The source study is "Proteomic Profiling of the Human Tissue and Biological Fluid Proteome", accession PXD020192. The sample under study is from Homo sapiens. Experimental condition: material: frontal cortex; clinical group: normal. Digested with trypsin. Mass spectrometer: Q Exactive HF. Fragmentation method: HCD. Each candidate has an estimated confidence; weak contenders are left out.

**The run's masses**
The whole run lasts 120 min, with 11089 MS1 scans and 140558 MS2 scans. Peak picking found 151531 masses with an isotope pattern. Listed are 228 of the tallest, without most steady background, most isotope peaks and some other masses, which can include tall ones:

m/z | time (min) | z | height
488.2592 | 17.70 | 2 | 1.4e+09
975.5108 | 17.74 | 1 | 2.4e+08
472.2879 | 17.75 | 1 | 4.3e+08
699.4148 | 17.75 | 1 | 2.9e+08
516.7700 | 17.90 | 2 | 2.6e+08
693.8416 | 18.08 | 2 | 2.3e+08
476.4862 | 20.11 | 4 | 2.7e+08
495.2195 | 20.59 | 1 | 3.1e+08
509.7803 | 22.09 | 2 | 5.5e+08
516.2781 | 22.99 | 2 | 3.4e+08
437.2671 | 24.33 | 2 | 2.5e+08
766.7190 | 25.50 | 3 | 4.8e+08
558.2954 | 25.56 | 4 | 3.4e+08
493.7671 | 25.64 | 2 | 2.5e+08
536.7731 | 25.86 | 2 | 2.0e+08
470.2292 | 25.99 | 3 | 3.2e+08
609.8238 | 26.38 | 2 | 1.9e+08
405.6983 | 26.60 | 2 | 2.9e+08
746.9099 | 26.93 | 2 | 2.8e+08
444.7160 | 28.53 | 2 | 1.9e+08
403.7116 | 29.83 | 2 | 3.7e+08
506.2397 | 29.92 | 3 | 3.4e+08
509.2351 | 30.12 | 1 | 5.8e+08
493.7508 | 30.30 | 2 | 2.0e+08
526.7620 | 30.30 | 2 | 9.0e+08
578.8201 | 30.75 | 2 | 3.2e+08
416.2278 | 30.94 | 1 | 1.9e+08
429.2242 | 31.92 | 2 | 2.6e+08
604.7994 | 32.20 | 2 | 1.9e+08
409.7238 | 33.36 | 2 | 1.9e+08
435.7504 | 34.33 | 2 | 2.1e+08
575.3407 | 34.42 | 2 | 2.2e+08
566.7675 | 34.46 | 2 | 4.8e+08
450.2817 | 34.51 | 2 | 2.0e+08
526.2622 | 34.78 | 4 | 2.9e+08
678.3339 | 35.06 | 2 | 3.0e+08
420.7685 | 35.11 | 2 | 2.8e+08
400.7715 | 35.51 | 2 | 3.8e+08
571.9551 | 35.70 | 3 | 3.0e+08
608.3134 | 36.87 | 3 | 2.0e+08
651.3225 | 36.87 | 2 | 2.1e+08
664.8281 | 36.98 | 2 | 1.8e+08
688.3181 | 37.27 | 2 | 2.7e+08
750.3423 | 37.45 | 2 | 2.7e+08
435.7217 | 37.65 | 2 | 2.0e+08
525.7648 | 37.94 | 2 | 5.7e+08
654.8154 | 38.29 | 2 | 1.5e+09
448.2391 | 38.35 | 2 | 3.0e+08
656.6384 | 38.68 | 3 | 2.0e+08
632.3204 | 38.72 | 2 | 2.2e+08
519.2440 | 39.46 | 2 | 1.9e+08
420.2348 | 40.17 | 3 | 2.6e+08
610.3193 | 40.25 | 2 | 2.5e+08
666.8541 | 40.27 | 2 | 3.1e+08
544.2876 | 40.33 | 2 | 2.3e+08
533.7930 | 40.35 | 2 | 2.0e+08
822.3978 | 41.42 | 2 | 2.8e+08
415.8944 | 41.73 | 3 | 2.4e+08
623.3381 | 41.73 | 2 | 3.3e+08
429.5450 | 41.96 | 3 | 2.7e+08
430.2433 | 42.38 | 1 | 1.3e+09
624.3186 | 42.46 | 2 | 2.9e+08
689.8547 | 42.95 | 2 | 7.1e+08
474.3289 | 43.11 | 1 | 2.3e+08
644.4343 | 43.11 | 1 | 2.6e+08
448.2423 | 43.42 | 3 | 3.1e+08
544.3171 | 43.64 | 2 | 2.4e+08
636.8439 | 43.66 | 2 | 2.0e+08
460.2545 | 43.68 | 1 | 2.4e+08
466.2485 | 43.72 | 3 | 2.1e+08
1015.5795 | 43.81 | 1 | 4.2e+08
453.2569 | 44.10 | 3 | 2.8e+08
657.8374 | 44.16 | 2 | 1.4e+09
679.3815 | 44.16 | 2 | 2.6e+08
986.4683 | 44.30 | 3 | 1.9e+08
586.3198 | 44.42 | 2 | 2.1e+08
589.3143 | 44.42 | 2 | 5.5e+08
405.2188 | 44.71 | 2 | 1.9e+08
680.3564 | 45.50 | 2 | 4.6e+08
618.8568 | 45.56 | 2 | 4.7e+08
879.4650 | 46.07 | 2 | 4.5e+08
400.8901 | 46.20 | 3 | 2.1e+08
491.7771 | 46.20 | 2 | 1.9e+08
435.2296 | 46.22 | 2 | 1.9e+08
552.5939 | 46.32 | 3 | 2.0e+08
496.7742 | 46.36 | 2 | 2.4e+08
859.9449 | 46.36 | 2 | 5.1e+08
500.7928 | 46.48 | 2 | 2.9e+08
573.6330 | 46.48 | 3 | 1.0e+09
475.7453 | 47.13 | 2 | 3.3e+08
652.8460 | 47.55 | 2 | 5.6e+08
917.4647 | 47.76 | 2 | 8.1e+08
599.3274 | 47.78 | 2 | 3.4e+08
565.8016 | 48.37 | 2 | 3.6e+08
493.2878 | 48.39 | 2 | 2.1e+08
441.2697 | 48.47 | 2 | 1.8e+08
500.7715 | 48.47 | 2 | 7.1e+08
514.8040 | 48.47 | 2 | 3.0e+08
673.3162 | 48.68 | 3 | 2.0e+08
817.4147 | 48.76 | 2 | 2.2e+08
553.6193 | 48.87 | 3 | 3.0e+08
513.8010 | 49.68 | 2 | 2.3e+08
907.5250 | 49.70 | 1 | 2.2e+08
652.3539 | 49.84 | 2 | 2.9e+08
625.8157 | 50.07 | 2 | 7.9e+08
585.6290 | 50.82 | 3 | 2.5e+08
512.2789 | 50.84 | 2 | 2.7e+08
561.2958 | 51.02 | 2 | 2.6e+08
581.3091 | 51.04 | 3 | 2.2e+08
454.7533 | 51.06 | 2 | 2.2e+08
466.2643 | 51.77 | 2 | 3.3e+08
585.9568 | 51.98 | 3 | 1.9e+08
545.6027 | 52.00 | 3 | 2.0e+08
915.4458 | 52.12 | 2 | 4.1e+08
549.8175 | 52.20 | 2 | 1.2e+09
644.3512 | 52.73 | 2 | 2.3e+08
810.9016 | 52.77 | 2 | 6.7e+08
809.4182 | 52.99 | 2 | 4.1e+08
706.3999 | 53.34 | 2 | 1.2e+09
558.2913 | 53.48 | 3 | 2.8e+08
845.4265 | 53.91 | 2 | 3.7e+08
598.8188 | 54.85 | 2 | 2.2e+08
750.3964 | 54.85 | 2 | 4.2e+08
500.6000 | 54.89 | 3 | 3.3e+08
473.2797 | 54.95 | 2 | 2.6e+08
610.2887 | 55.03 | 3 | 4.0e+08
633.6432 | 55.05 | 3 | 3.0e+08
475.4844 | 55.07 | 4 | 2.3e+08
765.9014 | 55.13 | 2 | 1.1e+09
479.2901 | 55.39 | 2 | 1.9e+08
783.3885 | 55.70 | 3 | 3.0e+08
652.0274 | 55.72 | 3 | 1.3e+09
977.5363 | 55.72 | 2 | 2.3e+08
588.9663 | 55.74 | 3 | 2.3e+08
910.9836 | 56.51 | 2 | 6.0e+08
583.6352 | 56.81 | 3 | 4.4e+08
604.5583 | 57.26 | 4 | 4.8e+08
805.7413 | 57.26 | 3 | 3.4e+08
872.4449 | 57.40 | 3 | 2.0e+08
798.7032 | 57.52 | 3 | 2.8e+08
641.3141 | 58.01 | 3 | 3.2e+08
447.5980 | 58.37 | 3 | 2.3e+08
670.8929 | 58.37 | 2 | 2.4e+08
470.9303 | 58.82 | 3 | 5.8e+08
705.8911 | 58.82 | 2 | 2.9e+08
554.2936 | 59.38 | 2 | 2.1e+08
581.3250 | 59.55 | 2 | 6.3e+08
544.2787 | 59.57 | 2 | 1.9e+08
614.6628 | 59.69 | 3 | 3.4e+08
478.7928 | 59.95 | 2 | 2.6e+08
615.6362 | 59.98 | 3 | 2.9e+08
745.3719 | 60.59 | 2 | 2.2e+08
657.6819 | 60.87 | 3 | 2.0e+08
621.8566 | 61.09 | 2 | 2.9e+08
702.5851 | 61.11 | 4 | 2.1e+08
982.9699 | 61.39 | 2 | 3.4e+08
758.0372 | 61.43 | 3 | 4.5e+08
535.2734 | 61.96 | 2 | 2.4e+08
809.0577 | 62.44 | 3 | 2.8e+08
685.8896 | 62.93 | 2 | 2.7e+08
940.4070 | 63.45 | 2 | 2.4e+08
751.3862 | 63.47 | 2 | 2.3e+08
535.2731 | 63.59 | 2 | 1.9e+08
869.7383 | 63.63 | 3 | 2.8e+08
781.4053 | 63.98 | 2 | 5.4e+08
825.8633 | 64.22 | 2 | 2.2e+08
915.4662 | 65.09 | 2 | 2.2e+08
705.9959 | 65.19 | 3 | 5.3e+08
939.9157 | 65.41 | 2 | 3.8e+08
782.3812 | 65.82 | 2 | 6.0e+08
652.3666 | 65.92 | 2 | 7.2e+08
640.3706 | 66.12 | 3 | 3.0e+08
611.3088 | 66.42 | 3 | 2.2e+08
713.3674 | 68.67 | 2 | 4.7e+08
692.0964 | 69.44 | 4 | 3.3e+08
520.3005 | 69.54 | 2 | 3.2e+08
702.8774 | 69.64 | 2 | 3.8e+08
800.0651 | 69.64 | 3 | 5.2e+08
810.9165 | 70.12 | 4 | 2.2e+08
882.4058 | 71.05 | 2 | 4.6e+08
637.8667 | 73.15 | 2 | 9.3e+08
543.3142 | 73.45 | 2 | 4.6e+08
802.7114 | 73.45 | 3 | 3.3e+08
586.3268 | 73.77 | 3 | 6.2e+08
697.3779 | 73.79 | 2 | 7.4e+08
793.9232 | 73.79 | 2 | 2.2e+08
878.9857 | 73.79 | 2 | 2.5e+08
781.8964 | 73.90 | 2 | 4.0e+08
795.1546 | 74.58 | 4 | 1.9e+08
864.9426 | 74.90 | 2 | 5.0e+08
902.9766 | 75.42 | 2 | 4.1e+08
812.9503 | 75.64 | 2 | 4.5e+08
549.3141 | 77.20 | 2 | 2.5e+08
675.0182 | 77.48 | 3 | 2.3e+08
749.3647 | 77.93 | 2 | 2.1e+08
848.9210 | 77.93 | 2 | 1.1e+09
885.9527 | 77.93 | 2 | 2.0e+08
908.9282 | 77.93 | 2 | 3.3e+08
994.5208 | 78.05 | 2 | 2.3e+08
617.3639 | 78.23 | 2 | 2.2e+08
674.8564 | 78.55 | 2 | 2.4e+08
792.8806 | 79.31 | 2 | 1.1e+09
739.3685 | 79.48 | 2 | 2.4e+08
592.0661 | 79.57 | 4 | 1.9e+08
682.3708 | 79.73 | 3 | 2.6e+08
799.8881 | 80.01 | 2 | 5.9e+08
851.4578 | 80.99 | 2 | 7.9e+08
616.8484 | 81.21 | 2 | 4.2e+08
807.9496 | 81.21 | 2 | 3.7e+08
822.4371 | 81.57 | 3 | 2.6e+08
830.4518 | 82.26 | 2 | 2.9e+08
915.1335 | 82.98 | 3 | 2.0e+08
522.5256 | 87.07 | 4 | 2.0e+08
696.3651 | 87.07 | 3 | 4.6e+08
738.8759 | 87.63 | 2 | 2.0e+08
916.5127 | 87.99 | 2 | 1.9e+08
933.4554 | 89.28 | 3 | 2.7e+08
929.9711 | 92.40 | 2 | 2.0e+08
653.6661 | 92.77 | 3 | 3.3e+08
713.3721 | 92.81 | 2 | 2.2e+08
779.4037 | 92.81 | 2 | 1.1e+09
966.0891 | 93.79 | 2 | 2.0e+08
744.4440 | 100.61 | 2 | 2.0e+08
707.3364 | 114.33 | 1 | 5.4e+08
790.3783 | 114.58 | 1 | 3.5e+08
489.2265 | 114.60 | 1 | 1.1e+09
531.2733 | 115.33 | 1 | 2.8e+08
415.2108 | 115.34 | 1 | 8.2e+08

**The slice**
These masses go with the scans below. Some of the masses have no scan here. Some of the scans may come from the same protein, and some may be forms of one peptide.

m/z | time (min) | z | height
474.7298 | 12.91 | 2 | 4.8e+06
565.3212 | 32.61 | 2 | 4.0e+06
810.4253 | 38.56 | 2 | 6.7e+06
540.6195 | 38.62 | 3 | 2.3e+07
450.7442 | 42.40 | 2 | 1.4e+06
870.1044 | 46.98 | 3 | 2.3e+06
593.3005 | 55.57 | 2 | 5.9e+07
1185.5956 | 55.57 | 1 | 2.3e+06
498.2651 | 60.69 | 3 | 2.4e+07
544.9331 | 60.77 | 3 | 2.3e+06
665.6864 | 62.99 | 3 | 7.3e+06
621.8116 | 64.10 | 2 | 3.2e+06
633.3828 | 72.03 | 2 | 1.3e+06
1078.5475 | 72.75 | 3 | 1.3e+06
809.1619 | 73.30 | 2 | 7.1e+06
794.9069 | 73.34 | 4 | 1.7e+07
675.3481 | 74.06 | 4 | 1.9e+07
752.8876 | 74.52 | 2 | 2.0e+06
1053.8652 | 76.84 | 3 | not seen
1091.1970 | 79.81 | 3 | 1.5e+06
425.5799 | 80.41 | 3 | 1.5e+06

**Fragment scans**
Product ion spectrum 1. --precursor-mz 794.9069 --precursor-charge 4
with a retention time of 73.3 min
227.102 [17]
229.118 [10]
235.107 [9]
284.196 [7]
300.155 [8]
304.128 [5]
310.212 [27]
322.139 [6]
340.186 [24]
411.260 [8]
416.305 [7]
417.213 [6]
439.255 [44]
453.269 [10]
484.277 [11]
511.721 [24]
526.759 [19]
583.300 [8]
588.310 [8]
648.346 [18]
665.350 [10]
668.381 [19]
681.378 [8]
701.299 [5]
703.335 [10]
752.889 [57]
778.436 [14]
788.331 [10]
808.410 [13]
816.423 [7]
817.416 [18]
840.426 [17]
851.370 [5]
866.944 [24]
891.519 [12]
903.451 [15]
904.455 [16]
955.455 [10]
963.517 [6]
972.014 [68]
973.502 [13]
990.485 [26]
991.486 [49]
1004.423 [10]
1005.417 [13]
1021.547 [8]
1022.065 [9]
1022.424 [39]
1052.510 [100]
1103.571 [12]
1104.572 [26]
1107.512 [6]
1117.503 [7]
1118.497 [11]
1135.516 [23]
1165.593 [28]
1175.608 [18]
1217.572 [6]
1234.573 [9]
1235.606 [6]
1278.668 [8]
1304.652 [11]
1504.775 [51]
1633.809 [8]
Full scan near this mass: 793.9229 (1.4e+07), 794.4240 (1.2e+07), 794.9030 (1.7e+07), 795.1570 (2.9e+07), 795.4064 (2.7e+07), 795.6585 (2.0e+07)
Ions assigned: 668.38 y(5); 840.43 y(7) +GD; 955.46 y(8) +D; 1052.51 y(9) +P; 526.76 y(9)^2+; 1165.59 y(10) +L; 583.30 y(10)^2+; 1278.67 y(11) +I; 1504.78 y(13) +PE; 752.89 y(13)^2+; 1633.81 y(14) +E; 817.42 y(14)^2+; 866.94 y(15)^2+ +V; 972.01 y(17)^2+ +PI; 648.35 y(17)^3+; 1021.55 y(18)^2+ +V; 235.11 b(2) +YA; 322.14 b(3) +S; 851.37 b(7); 1022.42 b(9) +NG; 1135.52 b(10) +I; 808.41 y(14)-H2O^2+; 304.13 b(3)-H2O; 417.21 b(4)-H2O; 1004.42 b(9)-H2O; 1117.50 b(10)-H2O; 1118.50 b(10)-NH3; 227.10 internal-EP; 229.12 internal-VE; 310.21 internal-IVP; 340.19 internal-PEI; 439.26 internal-PIVE; 453.27 internal-PEIL; 665.35 internal-PIVEPE
Assignment: YASIC[Carbamidomethyl]QQNGIVPIVEPEILPDGDHDLKR
Confidence: 99%
From: Fructose-bisphosphate aldolase A (ALDOA, P04075) (or a close relative)

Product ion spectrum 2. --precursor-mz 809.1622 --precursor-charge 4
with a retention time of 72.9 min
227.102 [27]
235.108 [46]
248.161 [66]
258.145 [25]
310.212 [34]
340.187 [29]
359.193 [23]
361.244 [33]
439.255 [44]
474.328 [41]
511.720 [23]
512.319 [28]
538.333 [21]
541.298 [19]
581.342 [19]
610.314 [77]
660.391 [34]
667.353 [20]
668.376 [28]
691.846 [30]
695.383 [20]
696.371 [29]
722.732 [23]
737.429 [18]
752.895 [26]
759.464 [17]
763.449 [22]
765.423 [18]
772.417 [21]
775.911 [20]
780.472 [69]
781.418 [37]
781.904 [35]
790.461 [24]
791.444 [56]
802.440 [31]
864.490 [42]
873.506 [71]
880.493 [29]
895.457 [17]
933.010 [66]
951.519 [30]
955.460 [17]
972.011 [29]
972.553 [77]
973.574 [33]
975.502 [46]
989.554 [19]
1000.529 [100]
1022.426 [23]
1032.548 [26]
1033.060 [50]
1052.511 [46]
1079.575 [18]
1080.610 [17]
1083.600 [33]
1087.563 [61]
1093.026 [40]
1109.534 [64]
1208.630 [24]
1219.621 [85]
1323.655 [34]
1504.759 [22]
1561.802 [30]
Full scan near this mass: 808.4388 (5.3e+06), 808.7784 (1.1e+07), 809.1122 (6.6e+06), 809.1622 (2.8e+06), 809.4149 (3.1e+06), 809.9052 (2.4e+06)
Ions assigned: 668.38 y(5); 955.46 y(8) +DGD; 1052.51 y(9) +P; 1504.76 y(13); 752.90 y(13)^2+; 895.46 y(15)^2+ +VE[Carbamidomethyl]; 1000.53 y(17)^2+ +PI; 667.35 y(17)^3+; 235.11 b(2) +YA; 1022.43 b(9)
Assignment: YASIC[Carbamidomethyl]QQNGIVPIVE[Carbamidomethyl]PEILPDGDHDLKR
Confidence: 35%
From: Fructose-bisphosphate aldolase A (ALDOA, P04075) (or a close relative), if the peptide is right

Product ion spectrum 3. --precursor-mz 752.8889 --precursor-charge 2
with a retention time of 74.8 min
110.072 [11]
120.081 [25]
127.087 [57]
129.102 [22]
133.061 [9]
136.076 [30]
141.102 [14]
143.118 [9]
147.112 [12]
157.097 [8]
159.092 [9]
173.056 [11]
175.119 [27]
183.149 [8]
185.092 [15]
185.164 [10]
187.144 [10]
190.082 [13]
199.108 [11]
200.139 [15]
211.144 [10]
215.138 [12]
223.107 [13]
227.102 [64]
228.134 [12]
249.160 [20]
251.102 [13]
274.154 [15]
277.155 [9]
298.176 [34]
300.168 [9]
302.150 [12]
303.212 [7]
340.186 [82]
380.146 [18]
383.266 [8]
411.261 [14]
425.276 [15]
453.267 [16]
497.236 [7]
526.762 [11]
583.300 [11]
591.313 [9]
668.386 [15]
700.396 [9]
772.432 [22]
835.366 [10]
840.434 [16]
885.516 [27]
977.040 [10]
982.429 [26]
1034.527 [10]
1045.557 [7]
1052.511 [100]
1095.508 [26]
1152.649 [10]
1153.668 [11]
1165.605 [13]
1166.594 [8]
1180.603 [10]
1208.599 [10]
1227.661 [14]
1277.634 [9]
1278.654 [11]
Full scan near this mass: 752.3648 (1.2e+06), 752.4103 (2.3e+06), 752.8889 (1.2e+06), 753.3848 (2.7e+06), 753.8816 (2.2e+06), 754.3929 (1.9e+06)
Against scan 1, the neutral mass is about 1671.84 Da lighter. Recurring here: that scan's y(5), y(7), y(9), y(9)^2+, y(10) and y(10)^2+.
Ions assigned: 175.12 y(1) +R; 303.21 y(2) +K; 668.39 y(5) +HDL; 840.43 y(7) +GD; 1052.51 y(9) +PD; 526.76 y(9)^2+; 1165.61 y(10) +L; 583.30 y(10)^2+; 227.10 b(2) +PE; 340.19 b(3) +I; 453.27 b(4) +L; 199.11 a(2); 425.28 a(4); 110.07 immonium H
Assignment: PEILPDGDHDLKR
Confidence: 99%
From: Fructose-bisphosphate aldolase A (ALDOA, P04075) (or a close relative)

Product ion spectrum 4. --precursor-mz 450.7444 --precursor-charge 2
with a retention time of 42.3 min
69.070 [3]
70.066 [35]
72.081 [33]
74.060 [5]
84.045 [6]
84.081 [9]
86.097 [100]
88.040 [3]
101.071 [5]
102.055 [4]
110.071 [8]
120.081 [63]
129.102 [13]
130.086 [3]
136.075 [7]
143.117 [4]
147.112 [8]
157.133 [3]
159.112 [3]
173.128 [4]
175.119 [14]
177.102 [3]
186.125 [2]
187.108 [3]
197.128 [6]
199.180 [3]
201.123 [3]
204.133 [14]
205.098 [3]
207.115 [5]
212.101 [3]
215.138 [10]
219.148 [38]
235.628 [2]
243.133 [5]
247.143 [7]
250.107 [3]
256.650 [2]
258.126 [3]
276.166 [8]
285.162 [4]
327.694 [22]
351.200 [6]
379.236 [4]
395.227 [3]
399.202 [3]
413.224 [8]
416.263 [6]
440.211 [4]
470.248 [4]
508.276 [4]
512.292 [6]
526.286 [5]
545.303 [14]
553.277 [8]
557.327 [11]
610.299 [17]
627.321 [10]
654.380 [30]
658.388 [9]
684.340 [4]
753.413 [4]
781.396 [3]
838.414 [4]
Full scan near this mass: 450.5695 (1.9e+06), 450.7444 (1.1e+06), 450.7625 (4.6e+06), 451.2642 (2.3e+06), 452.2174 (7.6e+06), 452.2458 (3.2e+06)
Ions assigned: 147.11 y(1) +K; 395.23 y(3) +TF; 753.41 y(7); 205.10 b(2) +FG; 129.10 y(1)-H2O; 130.09 y(1)-NH3; 177.10 a(2); 72.08 immonium V; 74.06 immonium T; 84.08 immonium K-NH3; 120.08 immonium F
Assignment: FGTTVTFK
Confidence: 35%
From: V-type proton ATPase subunit S1 (ATP6AP1, Q15904), if the peptide is right

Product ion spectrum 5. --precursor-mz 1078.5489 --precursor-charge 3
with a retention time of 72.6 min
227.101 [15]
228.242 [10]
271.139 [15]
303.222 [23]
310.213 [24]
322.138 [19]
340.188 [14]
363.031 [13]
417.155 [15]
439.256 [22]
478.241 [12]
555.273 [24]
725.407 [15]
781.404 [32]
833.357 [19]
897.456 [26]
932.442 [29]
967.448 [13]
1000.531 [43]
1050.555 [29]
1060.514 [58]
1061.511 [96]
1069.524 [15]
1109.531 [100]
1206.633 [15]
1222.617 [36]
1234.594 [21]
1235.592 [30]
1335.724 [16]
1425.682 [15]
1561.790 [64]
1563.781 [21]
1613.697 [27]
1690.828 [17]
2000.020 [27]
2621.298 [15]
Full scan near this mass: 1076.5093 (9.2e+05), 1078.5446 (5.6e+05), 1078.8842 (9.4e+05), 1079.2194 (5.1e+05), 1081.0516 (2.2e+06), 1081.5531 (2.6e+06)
Ions assigned: 725.41 y(5); 897.46 y(7) +GD; 1109.53 y(9) +PD; 555.27 y(9)^2+; 1222.62 y(10) +L; 1335.72 y(11) +I; 1561.79 y(13) +PE; 781.40 y(13)^2+; 1690.83 y(14) +E; 2000.02 y(17) +PIV; 1000.53 y(17)^2+; 322.14 b(3) +YAS; 1234.59 b(11); 833.36 b(7)-H2O; 227.10 internal-EP; 310.21 internal-IVP; 340.19 internal-PEI; 417.16 internal-C[Carbamidomethyl]QQ; 439.26 internal-PIVE; 1235.59 b(11) 13C
Assignment: YASIC[Carbamidomethyl]QQNGIVPIVEPEILPDGDH[Carbamidomethyl]DLKR
Confidence: 25%
Runners-up: YASIC[Carbamidomethyl]QQNGIVPIVEPEILPDGDHDLK[Carbamidomethyl]R (confidence 10%)
The site of the modification is ambiguous.
From: Fructose-bisphosphate aldolase A (ALDOA, P04075) (or a close relative), if the peptide is right

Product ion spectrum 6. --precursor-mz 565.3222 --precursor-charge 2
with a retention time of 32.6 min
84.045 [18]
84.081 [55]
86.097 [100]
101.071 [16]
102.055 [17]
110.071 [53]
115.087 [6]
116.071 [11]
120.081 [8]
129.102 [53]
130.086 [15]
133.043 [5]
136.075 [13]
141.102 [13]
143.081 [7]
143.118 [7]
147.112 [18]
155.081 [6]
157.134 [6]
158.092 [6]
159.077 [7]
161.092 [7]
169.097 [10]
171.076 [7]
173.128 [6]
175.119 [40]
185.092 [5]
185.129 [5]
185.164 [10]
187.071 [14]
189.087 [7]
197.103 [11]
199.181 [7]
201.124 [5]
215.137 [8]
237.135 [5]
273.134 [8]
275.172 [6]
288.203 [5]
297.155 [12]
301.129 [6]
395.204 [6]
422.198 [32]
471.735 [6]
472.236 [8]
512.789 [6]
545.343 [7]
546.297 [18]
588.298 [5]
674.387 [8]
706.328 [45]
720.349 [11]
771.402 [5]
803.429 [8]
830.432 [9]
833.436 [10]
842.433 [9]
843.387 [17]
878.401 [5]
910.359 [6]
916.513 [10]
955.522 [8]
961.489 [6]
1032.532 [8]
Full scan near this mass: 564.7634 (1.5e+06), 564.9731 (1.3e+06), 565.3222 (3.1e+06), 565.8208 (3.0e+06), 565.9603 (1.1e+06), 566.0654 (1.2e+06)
Ions assigned: 175.12 y(1) +R; 288.20 y(2) +L; 545.34 y(5) +SVA; 674.39 y(6) +E; 803.43 y(7) +E; 916.51 y(8) +L; 771.40 b(7); 842.43 b(8) +A; 955.52 b(9) +L; 158.09 y(1)-NH3; 197.10 b(2)-NH3; 84.05 immonium E-H2O; 86.10 immonium L/I; 102.06 immonium E
Assignment: GRLEESVALR
Confidence: 99%
From: Protein phosphatase 3 catalytic subunit alpha (PPP3CA, Q08209)

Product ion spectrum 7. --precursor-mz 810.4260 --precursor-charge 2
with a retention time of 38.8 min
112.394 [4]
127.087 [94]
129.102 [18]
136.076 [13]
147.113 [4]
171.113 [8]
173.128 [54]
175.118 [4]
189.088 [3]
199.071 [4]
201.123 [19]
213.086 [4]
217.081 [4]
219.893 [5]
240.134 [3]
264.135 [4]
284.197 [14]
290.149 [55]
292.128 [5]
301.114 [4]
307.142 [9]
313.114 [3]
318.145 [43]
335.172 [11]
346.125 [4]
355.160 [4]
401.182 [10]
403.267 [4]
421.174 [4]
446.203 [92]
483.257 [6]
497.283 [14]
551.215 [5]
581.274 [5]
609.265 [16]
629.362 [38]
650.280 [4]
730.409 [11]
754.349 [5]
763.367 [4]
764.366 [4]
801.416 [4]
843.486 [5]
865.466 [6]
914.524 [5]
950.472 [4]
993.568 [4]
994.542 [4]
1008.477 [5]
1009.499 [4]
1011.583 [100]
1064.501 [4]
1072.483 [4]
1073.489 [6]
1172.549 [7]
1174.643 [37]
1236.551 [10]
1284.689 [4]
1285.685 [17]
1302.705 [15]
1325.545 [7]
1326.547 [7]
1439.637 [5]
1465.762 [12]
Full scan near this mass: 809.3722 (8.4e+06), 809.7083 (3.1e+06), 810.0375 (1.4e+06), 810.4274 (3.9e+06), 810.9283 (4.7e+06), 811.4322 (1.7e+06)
Ions assigned: 147.11 y(1) +K; 403.27 y(3) +QK; 629.36 y(5) +PE; 730.41 y(6) +T; 843.49 y(7) +L; 914.52 y(8) +A; 1011.58 y(9) +P; 1174.64 y(10) +Y; 1302.71 y(11) +Q; 1465.76 y(12) +Y; 318.15 b(2) +[Carbamidomethyl]-PY; 446.20 b(3) +Q; 609.27 b(4) +Y; 129.10 y(1)-H2O; 993.57 y(9)-H2O; 1284.69 y(11)-H2O; 1285.69 y(11)-NH3; 127.09 a(1); 290.15 a(2); 581.27 a(4); 801.42 parent-H2O^2+; 264.14 internal-YQ-CO; 292.13 internal-YQ; 355.16 internal-PEQ; 483.26 internal-PEQK; 136.08 immonium Y
Assignment: [Carbamidomethyl]-PYQYPALTPEQKK
Confidence: 85%
From: Fructose-bisphosphate aldolase A (ALDOA, P04075)

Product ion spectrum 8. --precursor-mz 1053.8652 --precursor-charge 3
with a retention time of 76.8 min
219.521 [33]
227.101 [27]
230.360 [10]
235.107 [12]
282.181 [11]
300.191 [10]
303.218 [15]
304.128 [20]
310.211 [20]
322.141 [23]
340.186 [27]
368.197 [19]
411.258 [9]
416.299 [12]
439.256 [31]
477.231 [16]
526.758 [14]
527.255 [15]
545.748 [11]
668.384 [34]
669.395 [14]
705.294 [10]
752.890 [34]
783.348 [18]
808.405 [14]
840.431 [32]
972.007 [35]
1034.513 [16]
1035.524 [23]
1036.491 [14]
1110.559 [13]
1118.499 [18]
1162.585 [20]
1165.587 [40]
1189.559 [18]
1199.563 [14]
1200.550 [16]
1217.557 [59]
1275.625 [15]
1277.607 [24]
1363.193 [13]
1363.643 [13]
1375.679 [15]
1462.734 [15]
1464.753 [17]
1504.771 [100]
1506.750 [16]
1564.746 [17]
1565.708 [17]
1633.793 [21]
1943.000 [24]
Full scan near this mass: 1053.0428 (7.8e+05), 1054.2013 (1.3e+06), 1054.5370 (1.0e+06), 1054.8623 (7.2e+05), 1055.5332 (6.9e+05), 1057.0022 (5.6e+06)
Ions assigned: 303.22 y(2) +KR; 416.30 y(3) +L; 668.38 y(5) +HD; 840.43 y(7) +GD; 526.76 y(9)^2+ +PD; 1165.59 y(10) +L; 1504.77 y(13) +PEI; 752.89 y(13)^2+; 1633.79 y(14) +E; 1943.00 y(17) +PIV; 972.01 y(17)^2+; 1363.19 y(24)^2+; 235.11 b(2) +YA; 322.14 b(3) +S; 1118.50 b(10); 1217.56 b(11) +V; 1034.51 y(9)-H2O; 808.41 y(14)-H2O^2+; 304.13 b(3)-H2O; 705.29 b(6)-H2O; 1199.56 b(11)-H2O; 1200.55 b(11)-NH3; 1363.64 b(25)-H2O^2+; 1189.56 a(11); 227.10 internal-EP; 310.21 internal-IVP; 340.19 internal-PEI; 439.26 internal-PIVE; 527.26 y(9)^2+ 13C
Assignment: YASIC[Carbamidomethyl]QQN[Ammonia-loss]GIVPIVEPEILPDGDHDLKR
Confidence: 20%
Runners-up: YASIC[Carbamidomethyl]QQ[Ammonia-loss]NGIVPIVEPEILPDGDHDLKR (confidence 10%); YASIC[Carbamidomethyl]Q[Ammonia-loss]QNGIVPIVEPEILPDGDHDLKR (confidence 5%)
The site of the modification is ambiguous.
From: Fructose-bisphosphate aldolase A (ALDOA, P04075) (or a close relative), if the peptide is right

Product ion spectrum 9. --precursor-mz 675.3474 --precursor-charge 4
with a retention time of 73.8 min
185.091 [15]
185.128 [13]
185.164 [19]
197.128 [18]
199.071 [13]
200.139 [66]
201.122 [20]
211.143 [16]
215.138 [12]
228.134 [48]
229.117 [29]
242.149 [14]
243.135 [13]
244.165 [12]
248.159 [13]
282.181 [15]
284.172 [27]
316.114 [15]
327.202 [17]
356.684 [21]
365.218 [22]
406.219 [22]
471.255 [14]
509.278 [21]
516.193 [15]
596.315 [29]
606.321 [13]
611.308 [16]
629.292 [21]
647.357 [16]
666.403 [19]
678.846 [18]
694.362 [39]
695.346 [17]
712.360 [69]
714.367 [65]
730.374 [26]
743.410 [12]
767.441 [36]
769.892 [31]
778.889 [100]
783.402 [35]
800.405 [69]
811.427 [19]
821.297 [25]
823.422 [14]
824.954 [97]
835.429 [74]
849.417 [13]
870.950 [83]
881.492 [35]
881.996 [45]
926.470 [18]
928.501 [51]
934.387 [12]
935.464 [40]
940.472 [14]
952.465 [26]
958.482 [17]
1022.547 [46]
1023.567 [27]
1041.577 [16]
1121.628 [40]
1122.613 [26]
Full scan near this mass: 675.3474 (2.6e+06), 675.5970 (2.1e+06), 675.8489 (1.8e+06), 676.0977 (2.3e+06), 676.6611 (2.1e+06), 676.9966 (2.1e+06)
Ions assigned: 284.17 y(2) +HK; 509.28 y(4) +PQ; 596.32 y(5) +S; 800.41 y(7) +GF; 928.50 y(8) +K; 1041.58 y(9) +I; 678.85 y(12)^2+ +DEA; 714.37 y(13)^2+ +A; 778.89 y(14)^2+ +E; 835.43 y(15)^2+ +I; 870.95 y(16)^2+ +A; 935.46 y(17)^2+ +E; 471.26 b(4); 730.37 b(7) +SAT; 958.48 b(9) +VE; 1023.57 y(9)-H2O; 926.47 y(17)-H2O^2+; 611.31 b(6)-H2O; 712.36 b(7)-H2O; 811.43 b(8)-H2O; 940.47 b(9)-H2O; 185.09 internal-SP; 185.13 internal-AI; 197.13 internal-TL-H2O; 201.12 internal-TV; 215.14 internal-TL; 229.12 internal-VE; 242.15 internal-LQ; 243.14 internal-IE; 316.11 internal-EAD
Assignment: QTLQSATVEAIEADEAIKGFSPQHK
Confidence: 99%
From: Protein phosphatase 3 catalytic subunit alpha (PPP3CA, Q08209)

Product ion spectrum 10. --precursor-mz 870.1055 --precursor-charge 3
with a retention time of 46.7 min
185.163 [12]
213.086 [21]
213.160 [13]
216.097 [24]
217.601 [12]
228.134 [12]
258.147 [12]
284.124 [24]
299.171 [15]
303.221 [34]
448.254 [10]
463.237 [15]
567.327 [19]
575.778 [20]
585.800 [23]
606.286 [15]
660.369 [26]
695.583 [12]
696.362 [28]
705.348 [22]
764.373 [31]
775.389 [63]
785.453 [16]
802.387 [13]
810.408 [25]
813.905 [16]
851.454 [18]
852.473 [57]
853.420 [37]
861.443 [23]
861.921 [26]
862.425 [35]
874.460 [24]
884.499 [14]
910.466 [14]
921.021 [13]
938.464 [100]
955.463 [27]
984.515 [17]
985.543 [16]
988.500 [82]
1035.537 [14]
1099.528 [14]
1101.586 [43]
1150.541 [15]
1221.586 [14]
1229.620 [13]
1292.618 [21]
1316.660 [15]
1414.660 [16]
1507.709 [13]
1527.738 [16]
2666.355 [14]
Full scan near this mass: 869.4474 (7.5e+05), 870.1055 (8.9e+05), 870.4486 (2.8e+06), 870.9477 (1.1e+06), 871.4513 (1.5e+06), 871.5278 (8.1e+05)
Ions assigned: 660.37 y(7); 775.39 y(8) +D; 874.46 y(9) +V; 988.50 y(10) +N; 1101.59 y(11) +L; 1316.66 y(13) +SQ; 567.33 b(5); 696.36 b(6) +E; 810.41 b(7) +N; 938.46 b(8) +Q; 1035.54 b(9) +P; 1150.54 b(10) +D; 575.78 b(10)^2+; 1221.59 b(11) +A; 1292.62 b(12) +A; 1507.71 b(14) +SQ; 802.39 b(15)-NH3^2+; 910.47 a(8); 213.09 internal-PD; 216.10 internal-SQ; 228.13 internal-LN; 284.12 internal-PDA; 299.17 internal-NLA
Assignment: RPDVVENQPDAASQLNVDASGNLAK
Confidence: 99%
From: Methionine adenosyltransferase 2 subunit beta (MAT2B, Q9NZL9)

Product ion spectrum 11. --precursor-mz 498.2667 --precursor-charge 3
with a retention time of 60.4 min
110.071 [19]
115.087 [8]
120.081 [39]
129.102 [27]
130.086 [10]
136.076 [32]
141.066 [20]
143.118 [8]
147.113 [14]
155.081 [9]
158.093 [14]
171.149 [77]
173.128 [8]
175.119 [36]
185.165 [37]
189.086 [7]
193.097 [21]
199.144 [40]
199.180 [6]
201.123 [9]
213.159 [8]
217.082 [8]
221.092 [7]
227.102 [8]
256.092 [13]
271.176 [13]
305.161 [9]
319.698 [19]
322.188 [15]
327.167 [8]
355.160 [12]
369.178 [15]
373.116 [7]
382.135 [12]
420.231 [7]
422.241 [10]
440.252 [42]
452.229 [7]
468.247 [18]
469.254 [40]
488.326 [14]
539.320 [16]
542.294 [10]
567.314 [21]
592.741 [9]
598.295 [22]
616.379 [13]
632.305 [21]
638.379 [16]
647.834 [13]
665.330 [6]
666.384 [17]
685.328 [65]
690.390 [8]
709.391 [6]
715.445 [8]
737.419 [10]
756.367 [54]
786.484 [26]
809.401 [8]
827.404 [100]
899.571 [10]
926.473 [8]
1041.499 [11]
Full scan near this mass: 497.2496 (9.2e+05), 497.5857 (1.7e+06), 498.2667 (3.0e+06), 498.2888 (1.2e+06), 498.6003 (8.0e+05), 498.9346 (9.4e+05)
Ions assigned: 147.11 y(1) +K; 647.83 y(10)^2+; 199.14 b(2) +VV; 129.10 y(1)-H2O; 130.09 y(1)-NH3; 665.33 b(11)-NH3^2+; 171.15 a(2); 110.07 immonium H; 120.08 immonium F; 136.08 immonium Y
Assignment: VVLDHFEKQYSK
Confidence: 45%
From: tRNA (cytosine(34)-C(5))-methyltransferase, mitochondrial (NSUN3, Q9H649), if the peptide is right

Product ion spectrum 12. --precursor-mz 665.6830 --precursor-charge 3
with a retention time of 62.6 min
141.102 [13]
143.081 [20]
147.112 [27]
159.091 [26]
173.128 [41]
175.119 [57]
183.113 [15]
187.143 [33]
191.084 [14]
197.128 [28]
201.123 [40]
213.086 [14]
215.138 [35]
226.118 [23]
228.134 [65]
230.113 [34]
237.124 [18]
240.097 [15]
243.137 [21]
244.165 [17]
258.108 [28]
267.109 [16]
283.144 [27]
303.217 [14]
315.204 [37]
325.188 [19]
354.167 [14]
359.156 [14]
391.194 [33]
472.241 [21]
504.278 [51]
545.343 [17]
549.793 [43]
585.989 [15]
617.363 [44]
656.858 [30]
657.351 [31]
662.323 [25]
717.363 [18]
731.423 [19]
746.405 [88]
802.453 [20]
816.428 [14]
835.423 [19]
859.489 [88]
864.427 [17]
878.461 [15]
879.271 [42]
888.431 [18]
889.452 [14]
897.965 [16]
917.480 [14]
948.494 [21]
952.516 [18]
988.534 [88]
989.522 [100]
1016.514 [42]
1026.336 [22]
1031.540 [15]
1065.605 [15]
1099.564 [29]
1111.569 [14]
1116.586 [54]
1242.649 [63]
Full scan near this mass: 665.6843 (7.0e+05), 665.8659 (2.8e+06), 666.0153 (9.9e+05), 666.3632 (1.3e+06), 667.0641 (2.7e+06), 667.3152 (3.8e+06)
Ions assigned: 147.11 y(1) +K; 303.22 y(2) +R; 545.34 y(4) +EL; 731.42 y(5) +W; 802.45 y(6) +A; 917.48 y(7) +D; 1242.65 y(10) +PDI; 816.43 y(13)^2+ +FNK; 897.97 y(14)^2+ +Y; 948.49 y(15)^2+ +T; 201.12 b(2) +VT; 889.45 y(14)-NH3^2+; 183.11 b(2)-H2O; 173.13 a(2); 159.09 immonium W
Assignment: VTYFNKPDIDAWELRK
Confidence: 99%
From: Cytochrome c oxidase subunit 5A, mitochondrial (COX5A, P20674)

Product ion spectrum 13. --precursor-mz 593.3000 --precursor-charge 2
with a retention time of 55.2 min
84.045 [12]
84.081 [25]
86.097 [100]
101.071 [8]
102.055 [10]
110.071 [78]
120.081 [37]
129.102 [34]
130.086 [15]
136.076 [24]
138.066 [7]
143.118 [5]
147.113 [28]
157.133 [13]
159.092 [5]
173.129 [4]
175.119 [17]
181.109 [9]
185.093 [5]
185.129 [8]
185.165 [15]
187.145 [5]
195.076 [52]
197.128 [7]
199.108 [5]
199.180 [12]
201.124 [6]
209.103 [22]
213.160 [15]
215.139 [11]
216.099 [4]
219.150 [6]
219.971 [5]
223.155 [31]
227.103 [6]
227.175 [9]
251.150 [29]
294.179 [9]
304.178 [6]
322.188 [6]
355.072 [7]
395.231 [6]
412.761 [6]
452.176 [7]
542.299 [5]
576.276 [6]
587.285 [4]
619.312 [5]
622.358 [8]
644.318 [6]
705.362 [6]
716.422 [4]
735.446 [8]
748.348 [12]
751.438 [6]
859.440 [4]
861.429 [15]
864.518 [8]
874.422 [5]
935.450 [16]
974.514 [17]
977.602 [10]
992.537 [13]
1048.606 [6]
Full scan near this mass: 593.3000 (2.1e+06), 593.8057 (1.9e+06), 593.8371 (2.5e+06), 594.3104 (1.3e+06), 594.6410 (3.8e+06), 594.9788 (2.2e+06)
Ions assigned: 147.11 y(1) +K; 294.18 y(2) +F; 395.23 y(3) +T; 542.30 y(4) +F; 705.36 y(5) +Y; 935.45 y(7) +TE; 251.15 b(2) +HL; 129.10 y(1)-H2O; 130.09 y(1)-NH3; 874.42 b(7)-H2O; 223.16 a(2); 187.15 internal-LT-CO; 197.13 internal-LT-H2O; 215.14 internal-LT; 84.05 immonium E-H2O; 84.08 immonium K-NH3; 86.10 immonium L/I; 102.06 immonium E; 110.07 immonium H; 120.08 immonium F; 136.08 immonium Y
Assignment: HLTEYFTFK
Confidence: 99%
From: Protein phosphatase 3 catalytic subunit alpha (PPP3CA, Q08209) (or a close relative)

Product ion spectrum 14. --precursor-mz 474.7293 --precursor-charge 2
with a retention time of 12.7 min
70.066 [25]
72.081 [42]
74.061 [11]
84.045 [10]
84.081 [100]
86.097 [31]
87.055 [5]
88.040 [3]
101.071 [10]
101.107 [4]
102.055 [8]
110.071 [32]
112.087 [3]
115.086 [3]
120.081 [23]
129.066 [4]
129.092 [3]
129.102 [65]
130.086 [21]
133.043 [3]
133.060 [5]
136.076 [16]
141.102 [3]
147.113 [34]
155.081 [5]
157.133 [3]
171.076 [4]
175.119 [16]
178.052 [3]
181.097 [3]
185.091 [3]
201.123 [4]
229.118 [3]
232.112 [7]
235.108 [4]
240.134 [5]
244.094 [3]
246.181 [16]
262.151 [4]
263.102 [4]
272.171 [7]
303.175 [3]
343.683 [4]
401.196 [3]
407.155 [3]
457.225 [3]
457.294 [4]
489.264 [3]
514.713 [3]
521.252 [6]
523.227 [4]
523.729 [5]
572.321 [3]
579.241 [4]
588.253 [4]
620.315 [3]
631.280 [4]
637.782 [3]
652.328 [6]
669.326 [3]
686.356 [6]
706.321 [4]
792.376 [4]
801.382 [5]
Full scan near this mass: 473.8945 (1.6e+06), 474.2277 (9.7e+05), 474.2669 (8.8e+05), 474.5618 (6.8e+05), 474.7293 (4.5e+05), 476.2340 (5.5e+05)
Ions assigned: 175.12 y(1) +R; 272.17 y(2) +P; 572.32 y(5) +DGK; 686.36 y(6) +N; 343.68 y(6)^2+; 801.38 y(7) +D; 401.20 y(7)^2+; 263.10 b(2) +FD; 669.33 y(6)-NH3; 235.11 a(2); 70.07 immonium P; 84.08 immonium K-NH3; 87.06 immonium N; 88.04 immonium D; 101.11 immonium K; 112.09 immonium R-NH3; 120.08 immonium F
Assignment: FDNDGKPR
Confidence: 90%
From: Protein phosphatase 3 catalytic subunit alpha (PPP3CA, Q08209)

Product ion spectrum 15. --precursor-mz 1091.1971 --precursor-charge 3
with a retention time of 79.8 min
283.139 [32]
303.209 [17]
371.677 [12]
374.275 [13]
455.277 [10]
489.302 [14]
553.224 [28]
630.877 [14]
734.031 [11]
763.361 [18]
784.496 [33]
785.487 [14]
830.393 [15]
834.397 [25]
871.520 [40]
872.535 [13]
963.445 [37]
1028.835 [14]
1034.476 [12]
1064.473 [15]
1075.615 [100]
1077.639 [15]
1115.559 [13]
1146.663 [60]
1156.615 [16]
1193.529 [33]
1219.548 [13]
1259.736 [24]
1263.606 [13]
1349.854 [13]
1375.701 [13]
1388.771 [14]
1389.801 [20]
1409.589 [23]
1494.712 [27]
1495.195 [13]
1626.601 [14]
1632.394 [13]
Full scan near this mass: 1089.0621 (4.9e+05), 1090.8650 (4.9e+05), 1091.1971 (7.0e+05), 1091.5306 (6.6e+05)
Ions assigned: 374.28 y(3) +VKK; 489.30 y(4) +D; 784.50 y(7) +PVV; 871.52 y(8) +S; 1075.62 y(10) +GF; 1146.66 y(11) +A; 1259.74 y(12) +L; 1388.77 y(13) +E; 1028.84 y(30)^3+; 283.14 b(3) +NAP; 553.22 internal-PPGGDE
Assignment: NAPPGGDEPLAETESESEAELAGFSPVVDVKK picked at isotope +2
Confidence: 90%
From: Reticulophagy regulator 2 (RETREG2, Q8NC44)

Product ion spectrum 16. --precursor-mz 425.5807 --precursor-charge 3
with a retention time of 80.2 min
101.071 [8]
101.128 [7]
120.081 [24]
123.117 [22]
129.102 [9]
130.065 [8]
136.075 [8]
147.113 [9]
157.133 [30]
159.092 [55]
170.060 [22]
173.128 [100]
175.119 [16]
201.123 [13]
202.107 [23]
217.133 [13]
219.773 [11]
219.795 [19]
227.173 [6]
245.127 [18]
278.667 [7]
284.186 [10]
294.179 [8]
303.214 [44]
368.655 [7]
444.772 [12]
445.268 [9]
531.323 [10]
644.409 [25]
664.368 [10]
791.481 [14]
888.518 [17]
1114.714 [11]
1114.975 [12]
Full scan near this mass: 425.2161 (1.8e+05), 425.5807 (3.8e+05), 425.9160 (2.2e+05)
Ions assigned: 175.12 y(1) +R; 303.21 y(2) +K; 531.32 y(4) +ID; 644.41 y(5) +L; 791.48 y(6) +F; 888.52 y(7) +P; 444.77 y(7)^2+; 201.12 b(2) +SL; 173.13 a(2); 217.13 internal-PF-CO; 245.13 internal-PF; 120.08 immonium F; 159.09 immonium W
Assignment: SLWPFLIDKR
Confidence: 99%
From: Methionine adenosyltransferase 2 subunit beta (MAT2B, Q9NZL9)

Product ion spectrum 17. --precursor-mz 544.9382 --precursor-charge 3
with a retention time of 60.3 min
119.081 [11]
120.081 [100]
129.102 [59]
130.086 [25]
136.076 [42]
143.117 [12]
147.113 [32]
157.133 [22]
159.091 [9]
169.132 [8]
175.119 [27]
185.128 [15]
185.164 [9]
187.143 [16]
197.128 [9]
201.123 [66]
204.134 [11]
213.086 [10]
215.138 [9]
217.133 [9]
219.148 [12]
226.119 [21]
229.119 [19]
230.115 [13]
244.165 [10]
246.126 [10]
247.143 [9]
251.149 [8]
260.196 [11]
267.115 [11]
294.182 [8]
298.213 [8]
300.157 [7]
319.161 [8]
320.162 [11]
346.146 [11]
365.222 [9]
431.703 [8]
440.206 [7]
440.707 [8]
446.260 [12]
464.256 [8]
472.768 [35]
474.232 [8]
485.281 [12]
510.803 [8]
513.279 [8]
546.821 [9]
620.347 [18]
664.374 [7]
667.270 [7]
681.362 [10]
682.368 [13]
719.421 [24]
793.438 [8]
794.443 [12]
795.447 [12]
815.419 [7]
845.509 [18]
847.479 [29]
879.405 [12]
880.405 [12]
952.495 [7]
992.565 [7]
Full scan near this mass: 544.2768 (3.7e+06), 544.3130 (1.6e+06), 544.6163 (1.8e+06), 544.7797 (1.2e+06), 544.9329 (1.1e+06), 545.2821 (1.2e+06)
Ions assigned: none made
Assignment: no reliable match

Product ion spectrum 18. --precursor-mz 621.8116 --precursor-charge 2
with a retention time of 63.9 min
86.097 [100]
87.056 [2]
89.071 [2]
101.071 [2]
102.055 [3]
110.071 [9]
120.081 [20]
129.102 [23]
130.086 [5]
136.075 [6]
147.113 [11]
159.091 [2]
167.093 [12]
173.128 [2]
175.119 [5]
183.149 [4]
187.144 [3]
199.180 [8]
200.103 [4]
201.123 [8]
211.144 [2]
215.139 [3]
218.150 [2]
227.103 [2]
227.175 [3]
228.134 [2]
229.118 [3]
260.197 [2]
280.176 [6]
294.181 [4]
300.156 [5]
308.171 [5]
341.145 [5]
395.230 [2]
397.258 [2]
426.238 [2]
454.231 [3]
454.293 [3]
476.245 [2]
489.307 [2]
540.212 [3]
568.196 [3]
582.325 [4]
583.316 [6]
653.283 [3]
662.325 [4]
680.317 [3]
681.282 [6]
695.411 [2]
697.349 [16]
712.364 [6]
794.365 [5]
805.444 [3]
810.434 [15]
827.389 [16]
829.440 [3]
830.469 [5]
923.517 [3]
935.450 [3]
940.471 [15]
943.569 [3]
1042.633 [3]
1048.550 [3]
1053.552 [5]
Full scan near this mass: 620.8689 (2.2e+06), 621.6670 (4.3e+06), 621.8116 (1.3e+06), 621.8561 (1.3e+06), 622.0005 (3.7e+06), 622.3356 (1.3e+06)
Relative to scan 13, this peptide measures about 57.02 Da heavier. Recurring here: scan 13's y(1), y(2), y(3) and y(7). Shifted by that mass: that scan's b(2) to 308.17.
Ions assigned: 147.11 y(1) +K; 294.18 y(2) +F; 395.23 y(3) +T; 935.45 y(7); 308.17 b(2) +[Carbamidomethyl]-HL; 129.10 y(1)-H2O; 130.09 y(1)-NH3; 167.09 a(1); 280.18 a(2); 187.14 internal-LT-CO; 215.14 internal-LT; 86.10 immonium L/I; 102.06 immonium E; 110.07 immonium H; 120.08 immonium F; 136.08 immonium Y
Assignment: [Carbamidomethyl]-HLTEYFTFK
Confidence: 55%
Runners-up: H[Carbamidomethyl]LTEYFTFK (confidence 5%)
The site of the modification is ambiguous.
From: Protein phosphatase 3 catalytic subunit alpha (PPP3CA, Q08209) (or a close relative), if the peptide is right

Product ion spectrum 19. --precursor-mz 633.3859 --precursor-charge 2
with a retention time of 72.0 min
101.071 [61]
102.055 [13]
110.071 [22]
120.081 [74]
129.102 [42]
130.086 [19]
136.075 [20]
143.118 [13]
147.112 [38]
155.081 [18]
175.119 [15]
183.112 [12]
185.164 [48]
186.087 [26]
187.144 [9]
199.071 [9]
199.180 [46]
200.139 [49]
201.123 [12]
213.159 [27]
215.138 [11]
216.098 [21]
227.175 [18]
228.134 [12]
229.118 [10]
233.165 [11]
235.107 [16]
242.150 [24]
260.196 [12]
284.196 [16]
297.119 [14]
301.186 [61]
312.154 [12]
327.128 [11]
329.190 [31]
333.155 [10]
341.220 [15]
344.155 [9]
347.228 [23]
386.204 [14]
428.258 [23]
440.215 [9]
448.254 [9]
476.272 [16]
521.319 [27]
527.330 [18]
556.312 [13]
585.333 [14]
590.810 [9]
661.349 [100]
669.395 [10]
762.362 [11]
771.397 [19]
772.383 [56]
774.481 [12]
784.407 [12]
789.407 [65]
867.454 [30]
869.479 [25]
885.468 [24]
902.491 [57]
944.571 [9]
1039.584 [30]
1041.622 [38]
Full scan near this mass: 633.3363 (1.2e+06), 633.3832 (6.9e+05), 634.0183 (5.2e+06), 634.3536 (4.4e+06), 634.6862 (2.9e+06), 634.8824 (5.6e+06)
Ions assigned: 175.12 y(1) +R; 329.19 y(3) +PG; 428.26 y(4) +V; 527.33 y(5) +V; 869.48 y(8) +DNL; 1039.58 y(10) +GI; 227.18 b(2) +LI; 284.20 b(3) +G; 199.18 a(2)
Assignment: LIGIDNLVVPGR
Confidence: 85%
From: FERM, ARHGEF and pleckstrin domain-containing protein 1 (FARP1, Q9Y4F1)

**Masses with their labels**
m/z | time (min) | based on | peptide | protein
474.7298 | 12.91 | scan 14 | FDNDGKPR | PPP3CA
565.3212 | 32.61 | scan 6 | GRLEESVALR | PPP3CA
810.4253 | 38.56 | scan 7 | [Carbamidomethyl]-PYQYPALTPEQKK | ALDOA
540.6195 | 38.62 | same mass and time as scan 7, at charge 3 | [Carbamidomethyl]-PYQYPALTPEQKK | ALDOA
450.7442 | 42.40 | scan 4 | FGTTVTFK (only a guess) | ATP6AP1, if the peptide is right
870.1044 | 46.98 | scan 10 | RPDVVENQPDAASQLNVDASGNLAK | MAT2B
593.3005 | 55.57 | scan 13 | HLTEYFTFK | PPP3CA (or a close relative)
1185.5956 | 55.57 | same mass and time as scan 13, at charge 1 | HLTEYFTFK | PPP3CA (or a close relative)
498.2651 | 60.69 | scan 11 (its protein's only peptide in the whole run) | VVLDHFEKQYSK (only a guess) | NSUN3, if the peptide is right (rests on one peptide)
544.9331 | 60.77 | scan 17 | unknown | -
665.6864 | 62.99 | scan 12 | VTYFNKPDIDAWELRK | COX5A
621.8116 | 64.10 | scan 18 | [Carbamidomethyl]-HLTEYFTFK (uncertain) | PPP3CA (or a close relative), if the peptide is right
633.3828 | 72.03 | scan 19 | LIGIDNLVVPGR | FARP1
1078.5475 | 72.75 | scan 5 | YASIC[Carbamidomethyl]QQNGIVPIVEPEILPDGDH[Carbamidomethyl]DLKR (only a guess) | ALDOA (or a close relative), if the peptide is right
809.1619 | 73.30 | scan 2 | YASIC[Carbamidomethyl]QQNGIVPIVE[Carbamidomethyl]PEILPDGDHDLKR (only a guess) | ALDOA (or a close relative), if the peptide is right
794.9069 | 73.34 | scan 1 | YASIC[Carbamidomethyl]QQNGIVPIVEPEILPDGDHDLKR | ALDOA (or a close relative)
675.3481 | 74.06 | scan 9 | QTLQSATVEAIEADEAIKGFSPQHK | PPP3CA
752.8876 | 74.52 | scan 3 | PEILPDGDHDLKR | ALDOA (or a close relative)
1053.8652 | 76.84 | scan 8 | YASIC[Carbamidomethyl]QQN[Ammonia-loss]GIVPIVEPEILPDGDHDLKR (only a guess) | ALDOA (or a close relative), if the peptide is right
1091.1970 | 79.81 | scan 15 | NAPPGGDEPLAETESESEAELAGFSPVVDVKK picked at isotope +2 | RETREG2
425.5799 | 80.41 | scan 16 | SLWPFLIDKR | MAT2B

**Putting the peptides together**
- Scans 1, 3 and 7: 3 peptides of Fructose-bisphosphate aldolase A (ALDOA, P04075). These scans cover residues 2-14 and 174-201 of its 364 residues. 2 of the peptides could also come from a close relative. Scans 2, 5 and 8 may belong here too.
- Scans 6, 9, 13 and 14: 4 peptides of Protein phosphatase 3 catalytic subunit alpha (PPP3CA, Q08209). These scans cover residues 35-42, 54-63, 155-163 and 442-466 of its 521 residues. 1 of the peptides could also come from a close relative. Scan 18 may belong here too.
- Scans 10 and 16: 2 peptides of Methionine adenosyltransferase 2 subunit beta (MAT2B, Q9NZL9). These scans cover residues 98-122 and 318-327 of its 334 residues.